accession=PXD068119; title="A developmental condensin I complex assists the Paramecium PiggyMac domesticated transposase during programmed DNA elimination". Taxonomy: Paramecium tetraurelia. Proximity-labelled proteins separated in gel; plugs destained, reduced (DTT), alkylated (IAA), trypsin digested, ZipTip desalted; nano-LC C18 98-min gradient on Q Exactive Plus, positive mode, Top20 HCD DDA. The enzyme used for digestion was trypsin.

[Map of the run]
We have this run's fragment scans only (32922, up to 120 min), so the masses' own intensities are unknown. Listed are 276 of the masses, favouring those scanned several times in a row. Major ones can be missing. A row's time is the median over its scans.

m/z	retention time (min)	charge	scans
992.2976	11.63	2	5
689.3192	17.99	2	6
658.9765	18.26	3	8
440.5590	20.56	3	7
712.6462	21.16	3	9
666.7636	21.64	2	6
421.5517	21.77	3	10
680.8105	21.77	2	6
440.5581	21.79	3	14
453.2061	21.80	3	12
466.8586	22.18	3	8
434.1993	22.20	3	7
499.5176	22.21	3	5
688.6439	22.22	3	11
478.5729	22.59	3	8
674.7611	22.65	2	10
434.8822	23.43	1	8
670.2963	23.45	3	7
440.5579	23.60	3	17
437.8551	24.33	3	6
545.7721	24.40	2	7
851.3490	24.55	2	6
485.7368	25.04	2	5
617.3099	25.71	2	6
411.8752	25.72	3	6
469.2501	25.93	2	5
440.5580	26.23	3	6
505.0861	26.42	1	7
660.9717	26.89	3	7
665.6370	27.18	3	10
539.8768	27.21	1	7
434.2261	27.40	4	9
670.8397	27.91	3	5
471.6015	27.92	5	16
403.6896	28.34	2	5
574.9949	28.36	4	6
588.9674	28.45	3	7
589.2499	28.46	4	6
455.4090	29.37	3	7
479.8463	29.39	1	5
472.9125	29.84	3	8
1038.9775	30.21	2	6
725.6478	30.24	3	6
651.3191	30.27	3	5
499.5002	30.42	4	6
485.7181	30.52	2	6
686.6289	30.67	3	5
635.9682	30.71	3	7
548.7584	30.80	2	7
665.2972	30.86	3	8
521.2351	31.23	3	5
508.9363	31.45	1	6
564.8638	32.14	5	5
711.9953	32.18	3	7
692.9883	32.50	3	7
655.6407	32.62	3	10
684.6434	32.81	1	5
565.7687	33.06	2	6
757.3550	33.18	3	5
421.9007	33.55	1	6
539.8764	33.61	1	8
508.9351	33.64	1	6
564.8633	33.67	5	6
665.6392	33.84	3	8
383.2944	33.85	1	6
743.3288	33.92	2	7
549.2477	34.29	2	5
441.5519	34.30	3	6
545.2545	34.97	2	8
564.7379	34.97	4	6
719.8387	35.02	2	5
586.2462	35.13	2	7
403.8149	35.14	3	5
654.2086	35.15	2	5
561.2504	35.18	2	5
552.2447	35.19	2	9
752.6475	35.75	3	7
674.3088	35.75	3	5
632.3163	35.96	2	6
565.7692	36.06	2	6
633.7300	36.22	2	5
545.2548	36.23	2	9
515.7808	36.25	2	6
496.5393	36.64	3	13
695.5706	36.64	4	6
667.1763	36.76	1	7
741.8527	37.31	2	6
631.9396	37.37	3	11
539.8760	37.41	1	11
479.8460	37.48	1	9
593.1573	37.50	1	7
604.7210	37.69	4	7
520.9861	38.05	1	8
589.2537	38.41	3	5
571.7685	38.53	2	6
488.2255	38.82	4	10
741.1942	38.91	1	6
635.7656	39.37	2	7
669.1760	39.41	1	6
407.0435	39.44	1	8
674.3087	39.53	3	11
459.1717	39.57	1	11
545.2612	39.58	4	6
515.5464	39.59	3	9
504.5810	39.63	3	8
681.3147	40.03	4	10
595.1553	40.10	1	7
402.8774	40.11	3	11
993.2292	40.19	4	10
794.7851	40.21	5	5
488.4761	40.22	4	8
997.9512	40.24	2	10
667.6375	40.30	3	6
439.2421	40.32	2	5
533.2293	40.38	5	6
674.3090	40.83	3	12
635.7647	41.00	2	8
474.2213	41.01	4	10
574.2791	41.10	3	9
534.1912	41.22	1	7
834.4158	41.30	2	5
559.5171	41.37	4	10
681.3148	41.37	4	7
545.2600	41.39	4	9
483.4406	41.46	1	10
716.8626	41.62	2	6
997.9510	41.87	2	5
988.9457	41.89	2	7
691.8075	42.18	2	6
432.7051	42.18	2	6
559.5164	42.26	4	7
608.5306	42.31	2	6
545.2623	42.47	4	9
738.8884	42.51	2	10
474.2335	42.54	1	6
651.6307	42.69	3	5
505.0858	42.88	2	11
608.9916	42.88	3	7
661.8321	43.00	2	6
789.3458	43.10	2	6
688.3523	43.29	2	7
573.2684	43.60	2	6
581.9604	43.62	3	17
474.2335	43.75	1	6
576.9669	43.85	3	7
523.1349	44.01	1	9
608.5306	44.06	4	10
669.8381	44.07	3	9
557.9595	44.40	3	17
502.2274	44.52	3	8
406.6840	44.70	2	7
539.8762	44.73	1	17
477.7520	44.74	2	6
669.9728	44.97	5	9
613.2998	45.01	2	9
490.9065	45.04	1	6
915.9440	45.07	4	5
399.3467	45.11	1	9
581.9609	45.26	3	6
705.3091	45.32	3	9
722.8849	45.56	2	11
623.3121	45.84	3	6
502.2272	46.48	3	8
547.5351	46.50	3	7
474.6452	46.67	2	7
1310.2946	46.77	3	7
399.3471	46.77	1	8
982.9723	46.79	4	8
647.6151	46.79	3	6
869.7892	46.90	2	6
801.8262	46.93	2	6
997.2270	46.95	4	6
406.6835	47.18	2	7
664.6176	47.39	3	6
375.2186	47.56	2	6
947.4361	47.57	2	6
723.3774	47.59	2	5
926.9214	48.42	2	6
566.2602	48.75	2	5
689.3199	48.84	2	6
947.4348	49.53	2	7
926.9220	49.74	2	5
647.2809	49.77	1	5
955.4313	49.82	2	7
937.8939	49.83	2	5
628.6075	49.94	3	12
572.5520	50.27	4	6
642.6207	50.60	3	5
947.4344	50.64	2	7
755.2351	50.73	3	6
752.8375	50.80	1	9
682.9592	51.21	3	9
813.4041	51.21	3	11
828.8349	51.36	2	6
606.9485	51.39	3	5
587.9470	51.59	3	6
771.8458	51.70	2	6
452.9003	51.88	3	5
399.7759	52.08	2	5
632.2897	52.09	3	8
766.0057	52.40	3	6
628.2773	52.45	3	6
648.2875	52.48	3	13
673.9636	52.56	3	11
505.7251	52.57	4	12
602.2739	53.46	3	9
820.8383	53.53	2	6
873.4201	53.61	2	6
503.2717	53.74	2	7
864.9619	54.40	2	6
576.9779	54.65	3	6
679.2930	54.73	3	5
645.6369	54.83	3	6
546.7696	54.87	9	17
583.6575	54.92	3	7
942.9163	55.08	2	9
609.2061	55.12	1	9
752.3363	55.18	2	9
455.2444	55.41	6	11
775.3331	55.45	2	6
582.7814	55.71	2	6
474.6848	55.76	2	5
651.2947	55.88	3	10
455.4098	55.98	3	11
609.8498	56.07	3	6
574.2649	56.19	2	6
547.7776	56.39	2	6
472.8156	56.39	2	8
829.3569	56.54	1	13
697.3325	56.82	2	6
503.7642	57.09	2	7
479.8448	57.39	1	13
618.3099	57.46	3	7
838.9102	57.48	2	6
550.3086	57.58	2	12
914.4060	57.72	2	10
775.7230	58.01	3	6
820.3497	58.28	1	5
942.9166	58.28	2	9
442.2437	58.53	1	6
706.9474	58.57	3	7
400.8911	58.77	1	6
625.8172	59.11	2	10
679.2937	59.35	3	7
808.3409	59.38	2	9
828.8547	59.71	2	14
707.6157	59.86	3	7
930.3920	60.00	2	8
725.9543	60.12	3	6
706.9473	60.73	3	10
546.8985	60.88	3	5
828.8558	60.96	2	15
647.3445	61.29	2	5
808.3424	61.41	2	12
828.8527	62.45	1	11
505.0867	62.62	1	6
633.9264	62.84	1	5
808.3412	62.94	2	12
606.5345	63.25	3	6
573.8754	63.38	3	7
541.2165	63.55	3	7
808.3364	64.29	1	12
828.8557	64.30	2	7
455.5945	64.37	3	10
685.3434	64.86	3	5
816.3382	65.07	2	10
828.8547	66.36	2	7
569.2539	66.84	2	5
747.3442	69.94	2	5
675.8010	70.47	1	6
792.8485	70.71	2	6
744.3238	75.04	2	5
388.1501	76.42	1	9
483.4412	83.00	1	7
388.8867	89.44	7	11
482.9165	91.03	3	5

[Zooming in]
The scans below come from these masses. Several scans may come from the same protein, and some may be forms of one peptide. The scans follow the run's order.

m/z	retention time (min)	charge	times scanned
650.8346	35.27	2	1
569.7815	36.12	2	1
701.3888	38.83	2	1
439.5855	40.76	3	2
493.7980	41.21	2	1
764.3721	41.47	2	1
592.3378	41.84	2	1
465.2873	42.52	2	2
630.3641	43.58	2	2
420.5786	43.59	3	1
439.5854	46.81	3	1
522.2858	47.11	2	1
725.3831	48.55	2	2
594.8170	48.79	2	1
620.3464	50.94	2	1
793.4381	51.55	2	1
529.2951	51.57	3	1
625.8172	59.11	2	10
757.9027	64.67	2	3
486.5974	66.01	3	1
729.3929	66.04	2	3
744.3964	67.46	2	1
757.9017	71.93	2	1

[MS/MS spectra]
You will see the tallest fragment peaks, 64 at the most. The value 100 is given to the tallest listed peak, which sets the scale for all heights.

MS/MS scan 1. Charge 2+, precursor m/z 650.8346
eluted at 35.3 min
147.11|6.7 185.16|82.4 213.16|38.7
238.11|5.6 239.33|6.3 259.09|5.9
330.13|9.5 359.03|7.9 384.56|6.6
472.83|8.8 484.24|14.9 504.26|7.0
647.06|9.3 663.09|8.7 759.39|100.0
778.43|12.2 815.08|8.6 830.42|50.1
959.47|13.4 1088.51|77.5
Candidate peptides:
- VIEEAPSALDEK [99%]
Source protein: a variant or close relative of Uncharacterized protein (GSPATT00001876001, A0D718)
Identified fragments: 147.11 = y1, 185.16 = a2, 213.16 = b2, 259.09 = EE internal, 330.13 = EEA internal, 484.24 = PSALD internal, 504.26 = y4, 759.39 = y7, 830.42 = y8, 959.47 = y9, 1088.51 = y10

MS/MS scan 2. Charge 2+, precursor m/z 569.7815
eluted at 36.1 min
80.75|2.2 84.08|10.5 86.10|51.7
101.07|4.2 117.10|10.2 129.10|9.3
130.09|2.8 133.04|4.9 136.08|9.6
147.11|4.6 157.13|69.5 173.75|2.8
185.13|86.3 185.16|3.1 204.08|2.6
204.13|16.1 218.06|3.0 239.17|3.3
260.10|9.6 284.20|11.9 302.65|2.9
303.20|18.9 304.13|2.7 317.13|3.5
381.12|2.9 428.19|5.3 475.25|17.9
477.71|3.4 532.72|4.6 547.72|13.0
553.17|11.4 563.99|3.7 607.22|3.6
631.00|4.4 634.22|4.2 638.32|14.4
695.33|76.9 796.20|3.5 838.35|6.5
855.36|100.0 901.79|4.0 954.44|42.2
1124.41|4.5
Candidate peptides:
- ALVC(+57.02)GYGDVGK [99%]
Source protein: Adenosylhomocysteinase (GSPATT00004317001, A0BCF6)
Identified fragments: 84.08 = immonium K-NH3, 86.10 = immonium L/I, 129.10 = y1-H2O, 130.09 = y1-NH3, 133.04 = immonium C(cam), 136.08 = immonium Y, 147.11 = y1, 157.13 = a2, 185.13 = b2, 204.13 = y2, 218.06 = C(+57.02)G internal, 260.10 = VC(+57.02) internal, 284.20 = b3, 303.20 = y3, 317.13 = VC(+57.02)G internal, 381.12 = C(+57.02)GY internal, 428.19 = y8²⁺, 475.25 = y5, 638.32 = y6, 695.33 = y7, 838.35 = y8-NH3, 855.36 = y8, 954.44 = y9

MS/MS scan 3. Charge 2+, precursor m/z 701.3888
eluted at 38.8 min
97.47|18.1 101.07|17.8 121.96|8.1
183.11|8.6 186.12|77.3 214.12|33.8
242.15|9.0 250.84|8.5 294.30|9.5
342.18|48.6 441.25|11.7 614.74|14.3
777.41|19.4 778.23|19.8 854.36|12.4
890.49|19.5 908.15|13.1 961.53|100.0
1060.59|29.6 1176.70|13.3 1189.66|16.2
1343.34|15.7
Candidate peptides:
- NVQVALQNSSLTK [90%]
Source protein: Triosephosphate isomerase (GSPATT00035829001, A0C7D2)
Identified fragments: 101.07 = immonium Q, 186.12 = a2, 214.12 = b2, 242.15 = LQ internal, 342.18 = b3, 441.25 = b4, 777.41 = y7, 890.49 = y8, 961.53 = y9, 1060.59 = y10

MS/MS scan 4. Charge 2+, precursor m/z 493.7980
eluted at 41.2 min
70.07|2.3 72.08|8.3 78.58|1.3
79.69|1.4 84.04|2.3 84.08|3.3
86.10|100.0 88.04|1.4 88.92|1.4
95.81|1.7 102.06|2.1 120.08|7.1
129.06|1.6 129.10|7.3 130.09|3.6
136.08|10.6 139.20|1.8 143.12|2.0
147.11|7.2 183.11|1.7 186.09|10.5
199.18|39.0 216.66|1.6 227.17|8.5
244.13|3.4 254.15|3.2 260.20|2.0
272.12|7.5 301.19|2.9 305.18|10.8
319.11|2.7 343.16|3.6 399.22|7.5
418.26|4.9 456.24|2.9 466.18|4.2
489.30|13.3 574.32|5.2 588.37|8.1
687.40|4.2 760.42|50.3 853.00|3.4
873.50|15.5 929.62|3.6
Candidate peptides:
- IID(+57.02)VALGTK [90%]
Source protein: Uncharacterized protein (GSPATT00001876001, A0D718)
Identified fragments: 72.08 = immonium V, 84.08 = immonium K-NH3, 86.10 = immonium L/I, 129.10 = y1-H2O, 130.09 = y1-NH3, 147.11 = y1, 199.18 = a2, 227.17 = b2, 244.13 = D(+57.02)V-CO internal, 272.12 = D(+57.02)V internal, 305.18 = y3, 343.16 = D(+57.02)VA internal, 399.22 = b3, 418.26 = y4, 456.24 = ID(+57.02)VA internal, 489.30 = y5, 588.37 = y6, 760.42 = y7, 873.50 = y8

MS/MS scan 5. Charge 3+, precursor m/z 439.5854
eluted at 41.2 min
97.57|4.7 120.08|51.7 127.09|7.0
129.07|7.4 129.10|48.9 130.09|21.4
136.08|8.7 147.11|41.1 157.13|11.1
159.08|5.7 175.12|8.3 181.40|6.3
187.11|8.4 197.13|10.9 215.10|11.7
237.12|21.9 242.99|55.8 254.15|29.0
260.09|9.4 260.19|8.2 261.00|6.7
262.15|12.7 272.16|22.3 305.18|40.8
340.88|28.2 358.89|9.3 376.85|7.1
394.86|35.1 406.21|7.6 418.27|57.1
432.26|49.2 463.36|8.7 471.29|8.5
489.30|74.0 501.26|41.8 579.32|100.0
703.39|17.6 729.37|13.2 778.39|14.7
Candidate peptides:
- SD(+57.02)KIIDVALGTK [50%]
- (+57.02)-SDKIIDVALGTK [25%]
- other [25%]
Source protein: Uncharacterized protein (GSPATT00001876001, A0D718), if the peptide is right
Identified fragments for the leading candidate: 129.10 = y1-H2O, 130.09 = y1-NH3, 147.11 = y1, 254.15 = LGT-H2O internal, 260.09 = b2, 272.16 = LGT internal, 305.18 = y3, 406.21 = b7-NH3²⁺, 418.27 = y4, 471.29 = y5-H2O, 489.30 = y5, 501.26 = b4, 703.39 = y7, 729.37 = b6

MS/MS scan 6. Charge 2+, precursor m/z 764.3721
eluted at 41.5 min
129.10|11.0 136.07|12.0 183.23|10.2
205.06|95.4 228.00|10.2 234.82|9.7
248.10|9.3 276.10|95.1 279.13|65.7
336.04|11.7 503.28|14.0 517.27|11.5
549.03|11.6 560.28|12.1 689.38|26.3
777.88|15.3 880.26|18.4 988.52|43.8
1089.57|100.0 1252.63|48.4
Candidate peptides:
- M(+15.99)GAYTGEISVEQVK [90%]
Source protein: a variant or close relative of Triosephosphate isomerase (GSPATT00035829001, A0C7D2)
Identified fragments: 129.10 = y1-H2O, 136.07 = immonium Y, 205.06 = b2, 248.10 = a3, 276.10 = b3, 503.28 = y4, 689.38 = y6, 988.52 = y9, 1089.57 = y10, 1252.63 = y11

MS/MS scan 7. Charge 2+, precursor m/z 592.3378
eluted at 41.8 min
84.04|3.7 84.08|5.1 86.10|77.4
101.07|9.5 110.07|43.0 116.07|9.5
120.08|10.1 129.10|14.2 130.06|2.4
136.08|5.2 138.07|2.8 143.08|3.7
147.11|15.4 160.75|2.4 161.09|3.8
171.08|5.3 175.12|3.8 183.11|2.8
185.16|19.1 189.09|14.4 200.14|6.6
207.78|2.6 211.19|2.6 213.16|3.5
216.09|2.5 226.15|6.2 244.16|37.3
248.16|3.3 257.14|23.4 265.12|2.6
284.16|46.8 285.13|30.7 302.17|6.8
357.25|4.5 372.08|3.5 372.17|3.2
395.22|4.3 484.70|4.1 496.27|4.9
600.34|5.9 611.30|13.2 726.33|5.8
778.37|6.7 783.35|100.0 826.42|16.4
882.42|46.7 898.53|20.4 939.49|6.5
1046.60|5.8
Candidate peptides:
- HFLNSVQLPK picked at isotope +1 [55%]
- other [45%]
Source protein: a variant or close relative of Uncharacterized protein (GSPATT00001876001, A0D718), if the peptide is right
Identified fragments: 84.04 = immonium Q-NH3, 84.08 = immonium K-NH3, 86.10 = immonium L/I, 101.07 = immonium Q, 110.07 = immonium H, 120.08 = immonium F, 129.10 = y1-H2O, 147.11 = y1, 226.15 = y2-H2O, 244.16 = y2, 257.14 = a2, 285.13 = b2, 357.25 = y3, 826.42 = b7, 898.53 = y8, 939.49 = b8

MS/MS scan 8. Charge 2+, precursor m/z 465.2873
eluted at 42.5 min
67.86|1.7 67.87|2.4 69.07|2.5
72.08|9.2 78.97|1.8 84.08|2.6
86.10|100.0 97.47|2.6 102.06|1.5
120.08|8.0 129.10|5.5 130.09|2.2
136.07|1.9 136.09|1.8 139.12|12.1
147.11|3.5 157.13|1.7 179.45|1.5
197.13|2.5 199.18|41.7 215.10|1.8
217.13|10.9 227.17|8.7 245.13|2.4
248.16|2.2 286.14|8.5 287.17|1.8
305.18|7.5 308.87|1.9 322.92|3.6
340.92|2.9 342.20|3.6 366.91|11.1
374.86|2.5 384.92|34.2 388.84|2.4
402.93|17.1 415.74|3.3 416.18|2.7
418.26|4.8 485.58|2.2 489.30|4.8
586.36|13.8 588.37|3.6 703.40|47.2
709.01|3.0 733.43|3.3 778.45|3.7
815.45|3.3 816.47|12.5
Compared with scan 4, the neutral mass is about 57.02 Da lighter. Recurring here: that scan's b2, y1, y3, y4, y5 and y6. Shifted by that mass: scan 4's b3 to 342.20, y7 to 703.40, y8 to 816.47.
Candidate peptides:
- IIDVALGTK [99%]
Source protein: Uncharacterized protein (GSPATT00001876001, A0D718)
Identified fragments: 72.08 = immonium V, 84.08 = immonium K-NH3, 86.10 = immonium L/I, 129.10 = y1-H2O, 130.09 = y1-NH3, 147.11 = y1, 199.18 = a2, 215.10 = DV internal, 227.17 = b2, 248.16 = y2, 286.14 = DVA internal, 287.17 = y3-H2O, 305.18 = y3, 342.20 = b3, 418.26 = y4, 489.30 = y5, 588.37 = y6, 703.40 = y7, 816.47 = y8

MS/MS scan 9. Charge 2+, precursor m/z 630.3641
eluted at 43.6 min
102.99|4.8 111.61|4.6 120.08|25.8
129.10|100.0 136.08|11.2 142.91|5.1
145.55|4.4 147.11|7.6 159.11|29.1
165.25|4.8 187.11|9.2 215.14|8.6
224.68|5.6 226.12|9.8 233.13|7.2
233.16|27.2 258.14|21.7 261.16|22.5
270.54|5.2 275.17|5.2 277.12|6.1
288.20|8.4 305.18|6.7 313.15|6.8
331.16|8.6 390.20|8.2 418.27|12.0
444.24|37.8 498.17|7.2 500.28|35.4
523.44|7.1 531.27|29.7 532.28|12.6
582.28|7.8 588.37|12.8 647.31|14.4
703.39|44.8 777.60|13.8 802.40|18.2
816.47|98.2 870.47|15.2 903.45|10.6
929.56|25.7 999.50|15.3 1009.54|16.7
Relative to scan 4, the neutral mass is about 273.13 Da heavier. Recurring here: scan 4's y1, y3, y4 and y6.
Candidate peptides:
- SDKIIDVALGTK [99%]
Source protein: Uncharacterized protein (GSPATT00001876001, A0D718)
Identified fragments: 129.10 = y1-H2O, 147.11 = y1, 305.18 = y3, 313.15 = b3-H2O, 331.16 = b3, 418.27 = y4, 444.24 = b4, 588.37 = y6, 703.39 = y7, 816.47 = y8, 929.56 = y9

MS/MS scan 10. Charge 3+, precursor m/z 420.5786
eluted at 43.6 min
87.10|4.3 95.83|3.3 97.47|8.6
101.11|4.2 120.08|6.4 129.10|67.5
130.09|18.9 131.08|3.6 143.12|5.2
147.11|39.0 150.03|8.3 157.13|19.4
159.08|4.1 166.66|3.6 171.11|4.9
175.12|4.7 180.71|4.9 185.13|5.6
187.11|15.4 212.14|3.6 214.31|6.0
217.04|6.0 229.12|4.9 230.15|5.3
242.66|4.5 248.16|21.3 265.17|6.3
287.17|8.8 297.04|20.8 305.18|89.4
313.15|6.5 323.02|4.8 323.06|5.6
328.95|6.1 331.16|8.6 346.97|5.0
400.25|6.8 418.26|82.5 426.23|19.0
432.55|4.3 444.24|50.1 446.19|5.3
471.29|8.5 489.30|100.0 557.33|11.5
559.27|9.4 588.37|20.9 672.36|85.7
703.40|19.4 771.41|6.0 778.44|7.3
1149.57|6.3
The same neutral mass as scan 9, at another charge and at about the same time. Recurring here: scan 9's b3, b4, y1, y3, y4, y6 and y7.
Candidate peptides:
- SDKIIDVALGTK [99%]
Source protein: Uncharacterized protein (GSPATT00001876001, A0D718)
Identified fragments: 101.11 = immonium K, 129.10 = y1-H2O, 130.09 = y1-NH3, 131.08 = GT-CO internal, 143.12 = VA-CO internal, 147.11 = y1, 157.13 = AL-CO internal, 159.08 = GT internal, 171.11 = VA internal, 185.13 = AL internal, 229.12 = ID internal, 230.15 = y2-H2O, 248.16 = y2, 287.17 = y3-H2O, 305.18 = y3, 313.15 = b3-H2O, 331.16 = b3, 400.25 = y4-H2O, 418.26 = y4, 426.23 = b4-H2O, 444.24 = b4, 471.29 = y5-H2O, 489.30 = y5, 557.33 = b5, 588.37 = y6, 672.36 = b6, 703.40 = y7

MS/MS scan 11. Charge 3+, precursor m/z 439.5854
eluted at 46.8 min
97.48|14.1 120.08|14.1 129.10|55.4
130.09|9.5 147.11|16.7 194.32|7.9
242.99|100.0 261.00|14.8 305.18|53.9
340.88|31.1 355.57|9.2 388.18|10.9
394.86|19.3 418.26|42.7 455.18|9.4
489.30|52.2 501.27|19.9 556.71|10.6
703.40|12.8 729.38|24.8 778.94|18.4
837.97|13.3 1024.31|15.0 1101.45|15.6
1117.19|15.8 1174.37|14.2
Candidate peptides:
- SD(+57.02)KIIDVALGTK [35%]
- (+57.02)-SDKIIDVALGTK [35%]
- other [30%]
Source protein: Uncharacterized protein (GSPATT00001876001, A0D718), if the peptide is right
Identified fragments for the leading candidate: 129.10 = y1-H2O, 130.09 = y1-NH3, 147.11 = y1, 305.18 = y3, 388.18 = b3, 418.26 = y4, 489.30 = y5, 501.27 = b4, 703.40 = y7, 729.38 = b6

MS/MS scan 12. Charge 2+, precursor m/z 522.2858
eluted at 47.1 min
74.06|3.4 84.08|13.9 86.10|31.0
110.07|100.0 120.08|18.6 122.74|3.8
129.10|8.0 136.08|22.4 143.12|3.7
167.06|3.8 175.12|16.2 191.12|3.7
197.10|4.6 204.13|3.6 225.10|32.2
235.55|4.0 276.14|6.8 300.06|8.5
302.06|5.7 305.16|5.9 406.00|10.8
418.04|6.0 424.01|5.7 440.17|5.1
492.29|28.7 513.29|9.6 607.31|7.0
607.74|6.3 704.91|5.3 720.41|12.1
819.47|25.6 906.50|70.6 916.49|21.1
Candidate peptides:
- HSVIDGIFR [99%]
Source protein: Adenosylhomocysteinase (GSPATT00004317001, A0BCF6)
Identified fragments: 86.10 = immonium L/I, 110.07 = immonium H, 120.08 = immonium F, 175.12 = y1, 197.10 = a2, 225.10 = b2, 305.16 = y2-NH3, 492.29 = y4, 513.29 = precursor-H2O²⁺, 607.31 = y5, 720.41 = y6, 819.47 = y7, 906.50 = y8

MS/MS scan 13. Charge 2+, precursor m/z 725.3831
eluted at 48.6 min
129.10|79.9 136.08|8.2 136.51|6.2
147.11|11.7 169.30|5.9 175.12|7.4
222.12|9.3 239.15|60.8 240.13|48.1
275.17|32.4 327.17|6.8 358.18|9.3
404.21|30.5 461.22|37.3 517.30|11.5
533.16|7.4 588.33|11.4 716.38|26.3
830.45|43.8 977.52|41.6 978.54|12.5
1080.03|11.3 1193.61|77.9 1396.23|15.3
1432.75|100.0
Candidate peptides:
- QKSEFLEALEGAK [99%]
Source protein: Uncharacterized protein (GSPATT00001876001, A0D718)
Identified fragments: 129.10 = y1-H2O, 147.11 = y1, 239.15 = b2-H2O, 240.13 = b2-NH3, 275.17 = y3, 327.17 = b3-NH3, 404.21 = y4, 517.30 = y5, 588.33 = y6, 716.38 = precursor-H2O²⁺, 830.45 = y8, 977.52 = y9, 1193.61 = y11

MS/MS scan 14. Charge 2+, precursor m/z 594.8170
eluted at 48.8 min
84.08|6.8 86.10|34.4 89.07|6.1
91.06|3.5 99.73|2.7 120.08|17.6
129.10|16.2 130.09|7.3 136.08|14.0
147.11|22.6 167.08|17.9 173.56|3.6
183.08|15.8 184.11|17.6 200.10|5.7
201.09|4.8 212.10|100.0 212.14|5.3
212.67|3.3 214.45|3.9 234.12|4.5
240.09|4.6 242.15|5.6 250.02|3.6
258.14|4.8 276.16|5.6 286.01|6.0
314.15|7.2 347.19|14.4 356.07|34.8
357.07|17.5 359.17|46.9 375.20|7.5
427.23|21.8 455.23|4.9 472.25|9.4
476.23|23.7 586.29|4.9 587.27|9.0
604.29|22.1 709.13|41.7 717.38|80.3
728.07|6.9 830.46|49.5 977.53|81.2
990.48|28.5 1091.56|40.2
Candidate peptides:
- PNFLLQEAEK [99%]
Source protein: Uncharacterized protein (GSPATT00001876001, A0D718)
Identified fragments: 84.08 = immonium K-NH3, 86.10 = immonium L/I, 120.08 = immonium F, 129.10 = y1-H2O, 130.09 = y1-NH3, 147.11 = y1, 183.08 = EA-H2O internal, 184.11 = a2, 201.09 = EA internal, 212.10 = b2, 242.15 = LQ internal, 258.14 = y2-H2O, 276.16 = y2, 347.19 = y3, 359.17 = b3, 375.20 = NFL internal, 455.23 = b4-NH3, 472.25 = b4, 476.23 = y4, 586.29 = y5-H2O, 587.27 = y5-NH3, 604.29 = y5, 717.38 = y6, 830.46 = y7, 977.53 = y8, 1091.56 = y9

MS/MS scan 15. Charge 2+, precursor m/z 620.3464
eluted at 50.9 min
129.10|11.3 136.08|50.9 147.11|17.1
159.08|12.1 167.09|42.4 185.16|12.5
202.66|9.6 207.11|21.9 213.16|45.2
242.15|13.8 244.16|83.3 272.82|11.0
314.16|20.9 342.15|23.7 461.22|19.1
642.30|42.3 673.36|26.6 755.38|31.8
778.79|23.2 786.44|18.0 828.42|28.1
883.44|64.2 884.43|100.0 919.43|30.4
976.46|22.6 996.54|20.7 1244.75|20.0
Candidate peptides:
- H(+57.02)FLNSVQLPK [60%]
- (+57.02)-HFLNSVQLPK [15%]
- other [25%]
Source protein: a variant or close relative of Uncharacterized protein (GSPATT00001876001, A0D718), if the peptide is right
Identified fragments for the leading candidate: 129.10 = y1-H2O, 147.11 = y1, 167.09 = a1, 244.16 = y2, 314.16 = a2, 342.15 = b2, 755.38 = b6, 883.44 = b7, 996.54 = b8

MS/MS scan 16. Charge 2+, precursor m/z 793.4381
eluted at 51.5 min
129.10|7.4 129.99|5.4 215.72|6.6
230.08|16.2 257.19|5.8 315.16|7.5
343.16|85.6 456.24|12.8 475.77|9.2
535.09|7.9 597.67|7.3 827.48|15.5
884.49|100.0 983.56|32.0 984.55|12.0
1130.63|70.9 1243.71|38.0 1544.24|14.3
Candidate peptides:
- NDIIFVGPGADAIRK [90%]
Source protein: Uncharacterized protein (GSPATT00001876001, A0D718)
Identified fragments: 129.10 = y1-H2O, 230.08 = b2, 315.16 = a3, 343.16 = b3, 456.24 = b4, 827.48 = y8, 884.49 = y9, 983.56 = y10, 1130.63 = y11, 1243.71 = y12

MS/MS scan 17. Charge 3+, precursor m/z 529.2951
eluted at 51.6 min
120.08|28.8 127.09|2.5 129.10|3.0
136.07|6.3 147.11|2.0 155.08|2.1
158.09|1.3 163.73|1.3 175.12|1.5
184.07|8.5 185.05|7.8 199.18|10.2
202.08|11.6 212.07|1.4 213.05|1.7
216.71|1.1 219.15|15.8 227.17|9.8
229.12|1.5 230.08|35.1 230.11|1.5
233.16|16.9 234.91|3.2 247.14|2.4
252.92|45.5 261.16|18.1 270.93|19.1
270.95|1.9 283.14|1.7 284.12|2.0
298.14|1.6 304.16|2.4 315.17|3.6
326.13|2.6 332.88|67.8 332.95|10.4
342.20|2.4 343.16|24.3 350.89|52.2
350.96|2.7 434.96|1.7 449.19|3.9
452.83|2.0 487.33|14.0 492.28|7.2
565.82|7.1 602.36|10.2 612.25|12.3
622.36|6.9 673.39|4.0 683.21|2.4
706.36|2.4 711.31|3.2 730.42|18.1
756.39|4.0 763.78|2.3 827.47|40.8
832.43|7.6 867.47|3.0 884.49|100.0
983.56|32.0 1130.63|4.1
Same neutral mass as scan 16, at another charge and at about the same time. Shared peaks include that scan's b2, b3, y8, y9, y10 and y11.
Candidate peptides:
- NDIIFVGPGADAIRK [99%]
Source protein: Uncharacterized protein (GSPATT00001876001, A0D718)
Identified fragments: 120.08 = immonium F, 127.09 = GP-CO internal, 129.10 = y1-H2O, 147.11 = y1, 155.08 = GP internal, 199.18 = II-CO internal, 202.08 = a2, 212.07 = b2-H2O, 213.05 = b2-NH3, 219.15 = FV-CO internal, 227.17 = II internal, 229.12 = DI internal, 230.08 = b2, 233.16 = IF-CO internal, 247.14 = FV internal, 261.16 = IF internal, 283.14 = GPGA internal, 304.16 = FVG internal, 315.17 = a3, 326.13 = b3-NH3, 342.20 = DII internal, 343.16 = b3, 487.33 = y4, 492.28 = y10²⁺, 565.82 = y11²⁺, 602.36 = y5, 622.36 = y12²⁺, 673.39 = y6, 730.42 = y7, 827.47 = y8, 884.49 = y9, 983.56 = y10, 1130.63 = y11

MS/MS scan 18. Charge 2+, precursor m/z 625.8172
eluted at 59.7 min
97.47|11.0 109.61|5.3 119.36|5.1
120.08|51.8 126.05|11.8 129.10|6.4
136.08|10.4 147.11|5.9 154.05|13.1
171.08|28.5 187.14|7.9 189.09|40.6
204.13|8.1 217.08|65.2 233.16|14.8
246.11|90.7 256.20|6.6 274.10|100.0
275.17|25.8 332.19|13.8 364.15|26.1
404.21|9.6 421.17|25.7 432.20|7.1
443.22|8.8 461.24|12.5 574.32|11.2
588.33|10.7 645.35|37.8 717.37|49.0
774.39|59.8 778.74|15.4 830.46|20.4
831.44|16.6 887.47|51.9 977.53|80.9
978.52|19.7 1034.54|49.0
Candidate peptides:
- SEFLEALE(+57.02)GAK [65%]
- other [35%]
Source protein: Uncharacterized protein (GSPATT00001876001, A0D718), if the peptide is right
Identified fragments: 120.08 = immonium F, 129.10 = y1-H2O, 147.11 = y1, 189.09 = a2, 217.08 = b2, 275.17 = y3, 364.15 = b3, 443.22 = y4-H2O, 461.24 = y4, 574.32 = y5, 645.35 = y6, 774.39 = y7, 887.47 = y8, 1034.54 = y9

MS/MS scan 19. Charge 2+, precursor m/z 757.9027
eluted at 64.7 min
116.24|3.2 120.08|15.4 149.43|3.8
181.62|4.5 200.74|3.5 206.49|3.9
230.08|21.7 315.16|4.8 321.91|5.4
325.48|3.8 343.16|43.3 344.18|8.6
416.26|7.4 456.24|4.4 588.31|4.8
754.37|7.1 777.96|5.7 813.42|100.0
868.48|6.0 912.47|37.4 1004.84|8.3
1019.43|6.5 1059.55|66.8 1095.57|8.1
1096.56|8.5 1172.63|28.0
Candidate peptides: none found

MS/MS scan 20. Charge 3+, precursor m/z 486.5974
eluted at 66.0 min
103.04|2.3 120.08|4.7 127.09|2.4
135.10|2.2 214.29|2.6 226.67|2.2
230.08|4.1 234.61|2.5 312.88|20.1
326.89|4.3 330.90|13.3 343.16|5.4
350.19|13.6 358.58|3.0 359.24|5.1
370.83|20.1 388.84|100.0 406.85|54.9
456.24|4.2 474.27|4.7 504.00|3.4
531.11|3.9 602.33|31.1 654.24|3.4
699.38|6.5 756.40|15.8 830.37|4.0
Against scan 16, the neutral mass is about 128.09 Da lighter. Shared peaks include that scan's b2, b3 and b4. Shifted by that mass: scan 16's y8 to 699.38 (y7 here), y9 to 756.40 (y8 here).
Candidate peptides:
- NDIIFVGPGADAIR [99%]
Source protein: Uncharacterized protein (GSPATT00001876001, A0D718)
Identified fragments: 120.08 = immonium F, 230.08 = b2, 343.16 = b3, 350.19 = y7²⁺, 359.24 = y3, 456.24 = b4, 474.27 = y4, 602.33 = y6, 699.38 = y7, 756.40 = y8

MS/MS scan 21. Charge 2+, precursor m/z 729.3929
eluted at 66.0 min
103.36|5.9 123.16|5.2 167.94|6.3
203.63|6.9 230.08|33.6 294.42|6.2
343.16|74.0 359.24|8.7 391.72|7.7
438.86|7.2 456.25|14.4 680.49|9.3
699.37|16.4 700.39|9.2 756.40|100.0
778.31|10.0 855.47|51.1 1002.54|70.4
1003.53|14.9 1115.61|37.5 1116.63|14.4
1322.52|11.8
Same neutral mass as scan 20, at another charge and at about the same time. Recurring here: scan 20's b2, b3, b4, y3, y7 and y8.
Candidate peptides:
- NDIIFVGPGADAIR [99%]
Source protein: Uncharacterized protein (GSPATT00001876001, A0D718)
Identified fragments: 230.08 = b2, 343.16 = b3, 359.24 = y3, 456.25 = b4, 699.37 = y7, 756.40 = y8, 855.47 = y9, 1002.54 = y10, 1115.61 = y11

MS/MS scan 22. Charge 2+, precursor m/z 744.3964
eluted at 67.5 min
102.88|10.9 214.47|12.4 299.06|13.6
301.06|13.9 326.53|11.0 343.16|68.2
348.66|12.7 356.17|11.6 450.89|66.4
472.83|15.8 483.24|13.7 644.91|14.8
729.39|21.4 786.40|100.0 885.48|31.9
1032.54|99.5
Candidate peptides:
- NDLIFVGPSADAIR [90%]
Source protein: a variant or close relative of Uncharacterized protein (GSPATT00001876001, A0D718)
Identified fragments: 343.16 = b3, 729.39 = y7, 786.40 = y8, 885.48 = y9, 1032.54 = y10

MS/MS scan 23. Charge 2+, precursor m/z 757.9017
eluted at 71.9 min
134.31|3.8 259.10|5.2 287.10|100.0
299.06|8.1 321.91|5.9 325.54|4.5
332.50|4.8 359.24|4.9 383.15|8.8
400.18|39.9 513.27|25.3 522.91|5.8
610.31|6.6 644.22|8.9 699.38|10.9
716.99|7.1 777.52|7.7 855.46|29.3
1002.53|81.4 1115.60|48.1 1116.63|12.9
Candidate peptides:
- (+57.02)-NDIIFVGPGADAIR [20%]
- ND(+57.02)IIFVGPGADAIR [20%]
- other [60%]
Source protein: Uncharacterized protein (GSPATT00001876001, A0D718), if the peptide is right
Identified fragments for the leading candidate: 259.10 = a2, 287.10 = b2, 359.24 = y3, 383.15 = b3-NH3, 400.18 = b3, 513.27 = b4, 699.38 = y7, 1002.53 = y10

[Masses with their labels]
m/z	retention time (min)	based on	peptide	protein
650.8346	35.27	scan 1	VIEEAPSALDEK	a variant or close relative of Uncharacterized protein (A0D718)
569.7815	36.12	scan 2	ALVC(+57.02)GYGDVGK	Adenosylhomocysteinase (A0BCF6)
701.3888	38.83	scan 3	NVQVALQNSSLTK	Triosephosphate isomerase (A0C7D2)
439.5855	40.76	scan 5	SD(+57.02)KIIDVALGTK (only a guess)	Uncharacterized protein (A0D718), if the peptide is right
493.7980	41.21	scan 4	IID(+57.02)VALGTK	Uncharacterized protein (A0D718)
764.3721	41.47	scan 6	M(+15.99)GAYTGEISVEQVK	a variant or close relative of Triosephosphate isomerase (A0C7D2)
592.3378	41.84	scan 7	HFLNSVQLPK picked at isotope +1 (uncertain)	a variant or close relative of Uncharacterized protein (A0D718), if the peptide is right
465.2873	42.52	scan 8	IIDVALGTK	Uncharacterized protein (A0D718)
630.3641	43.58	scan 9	SDKIIDVALGTK	Uncharacterized protein (A0D718)
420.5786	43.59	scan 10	SDKIIDVALGTK	Uncharacterized protein (A0D718)
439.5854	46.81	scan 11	SD(+57.02)KIIDVALGTK (only a guess)	Uncharacterized protein (A0D718), if the peptide is right
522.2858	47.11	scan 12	HSVIDGIFR	Adenosylhomocysteinase (A0BCF6)
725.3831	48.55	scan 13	QKSEFLEALEGAK	Uncharacterized protein (A0D718)
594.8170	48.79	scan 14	PNFLLQEAEK	Uncharacterized protein (A0D718)
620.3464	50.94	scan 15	H(+57.02)FLNSVQLPK (uncertain)	a variant or close relative of Uncharacterized protein (A0D718), if the peptide is right
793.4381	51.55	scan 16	NDIIFVGPGADAIRK	Uncharacterized protein (A0D718)
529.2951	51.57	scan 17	NDIIFVGPGADAIRK	Uncharacterized protein (A0D718)
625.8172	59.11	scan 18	SEFLEALE(+57.02)GAK (uncertain)	Uncharacterized protein (A0D718), if the peptide is right
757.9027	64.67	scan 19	unknown	-
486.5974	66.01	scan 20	NDIIFVGPGADAIR	Uncharacterized protein (A0D718)
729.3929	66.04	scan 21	NDIIFVGPGADAIR	Uncharacterized protein (A0D718)
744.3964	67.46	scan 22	NDLIFVGPSADAIR	a variant or close relative of Uncharacterized protein (A0D718)
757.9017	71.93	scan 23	(+57.02)-NDIIFVGPGADAIR (only a guess)	Uncharacterized protein (A0D718), if the peptide is right

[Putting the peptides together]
- Scans 1, 4, 8, 9, 10, 13, 14, 16, 17, 20, 21 and 22: 8 peptides of Uncharacterized protein (GSPATT00001876001, A0D718) or of its close relatives. Scans 5, 7, 11, 15, 18 and 23 may belong here too.
- Scans 2 and 12: 2 peptides of Adenosylhomocysteinase (GSPATT00004317001, A0BCF6). These scans cover residues 239-247 and 258-268 of its 477 residues.
- Scans 3 and 6: 2 peptides of Triosephosphate isomerase (GSPATT00035829001, A0C7D2) or of its close relatives.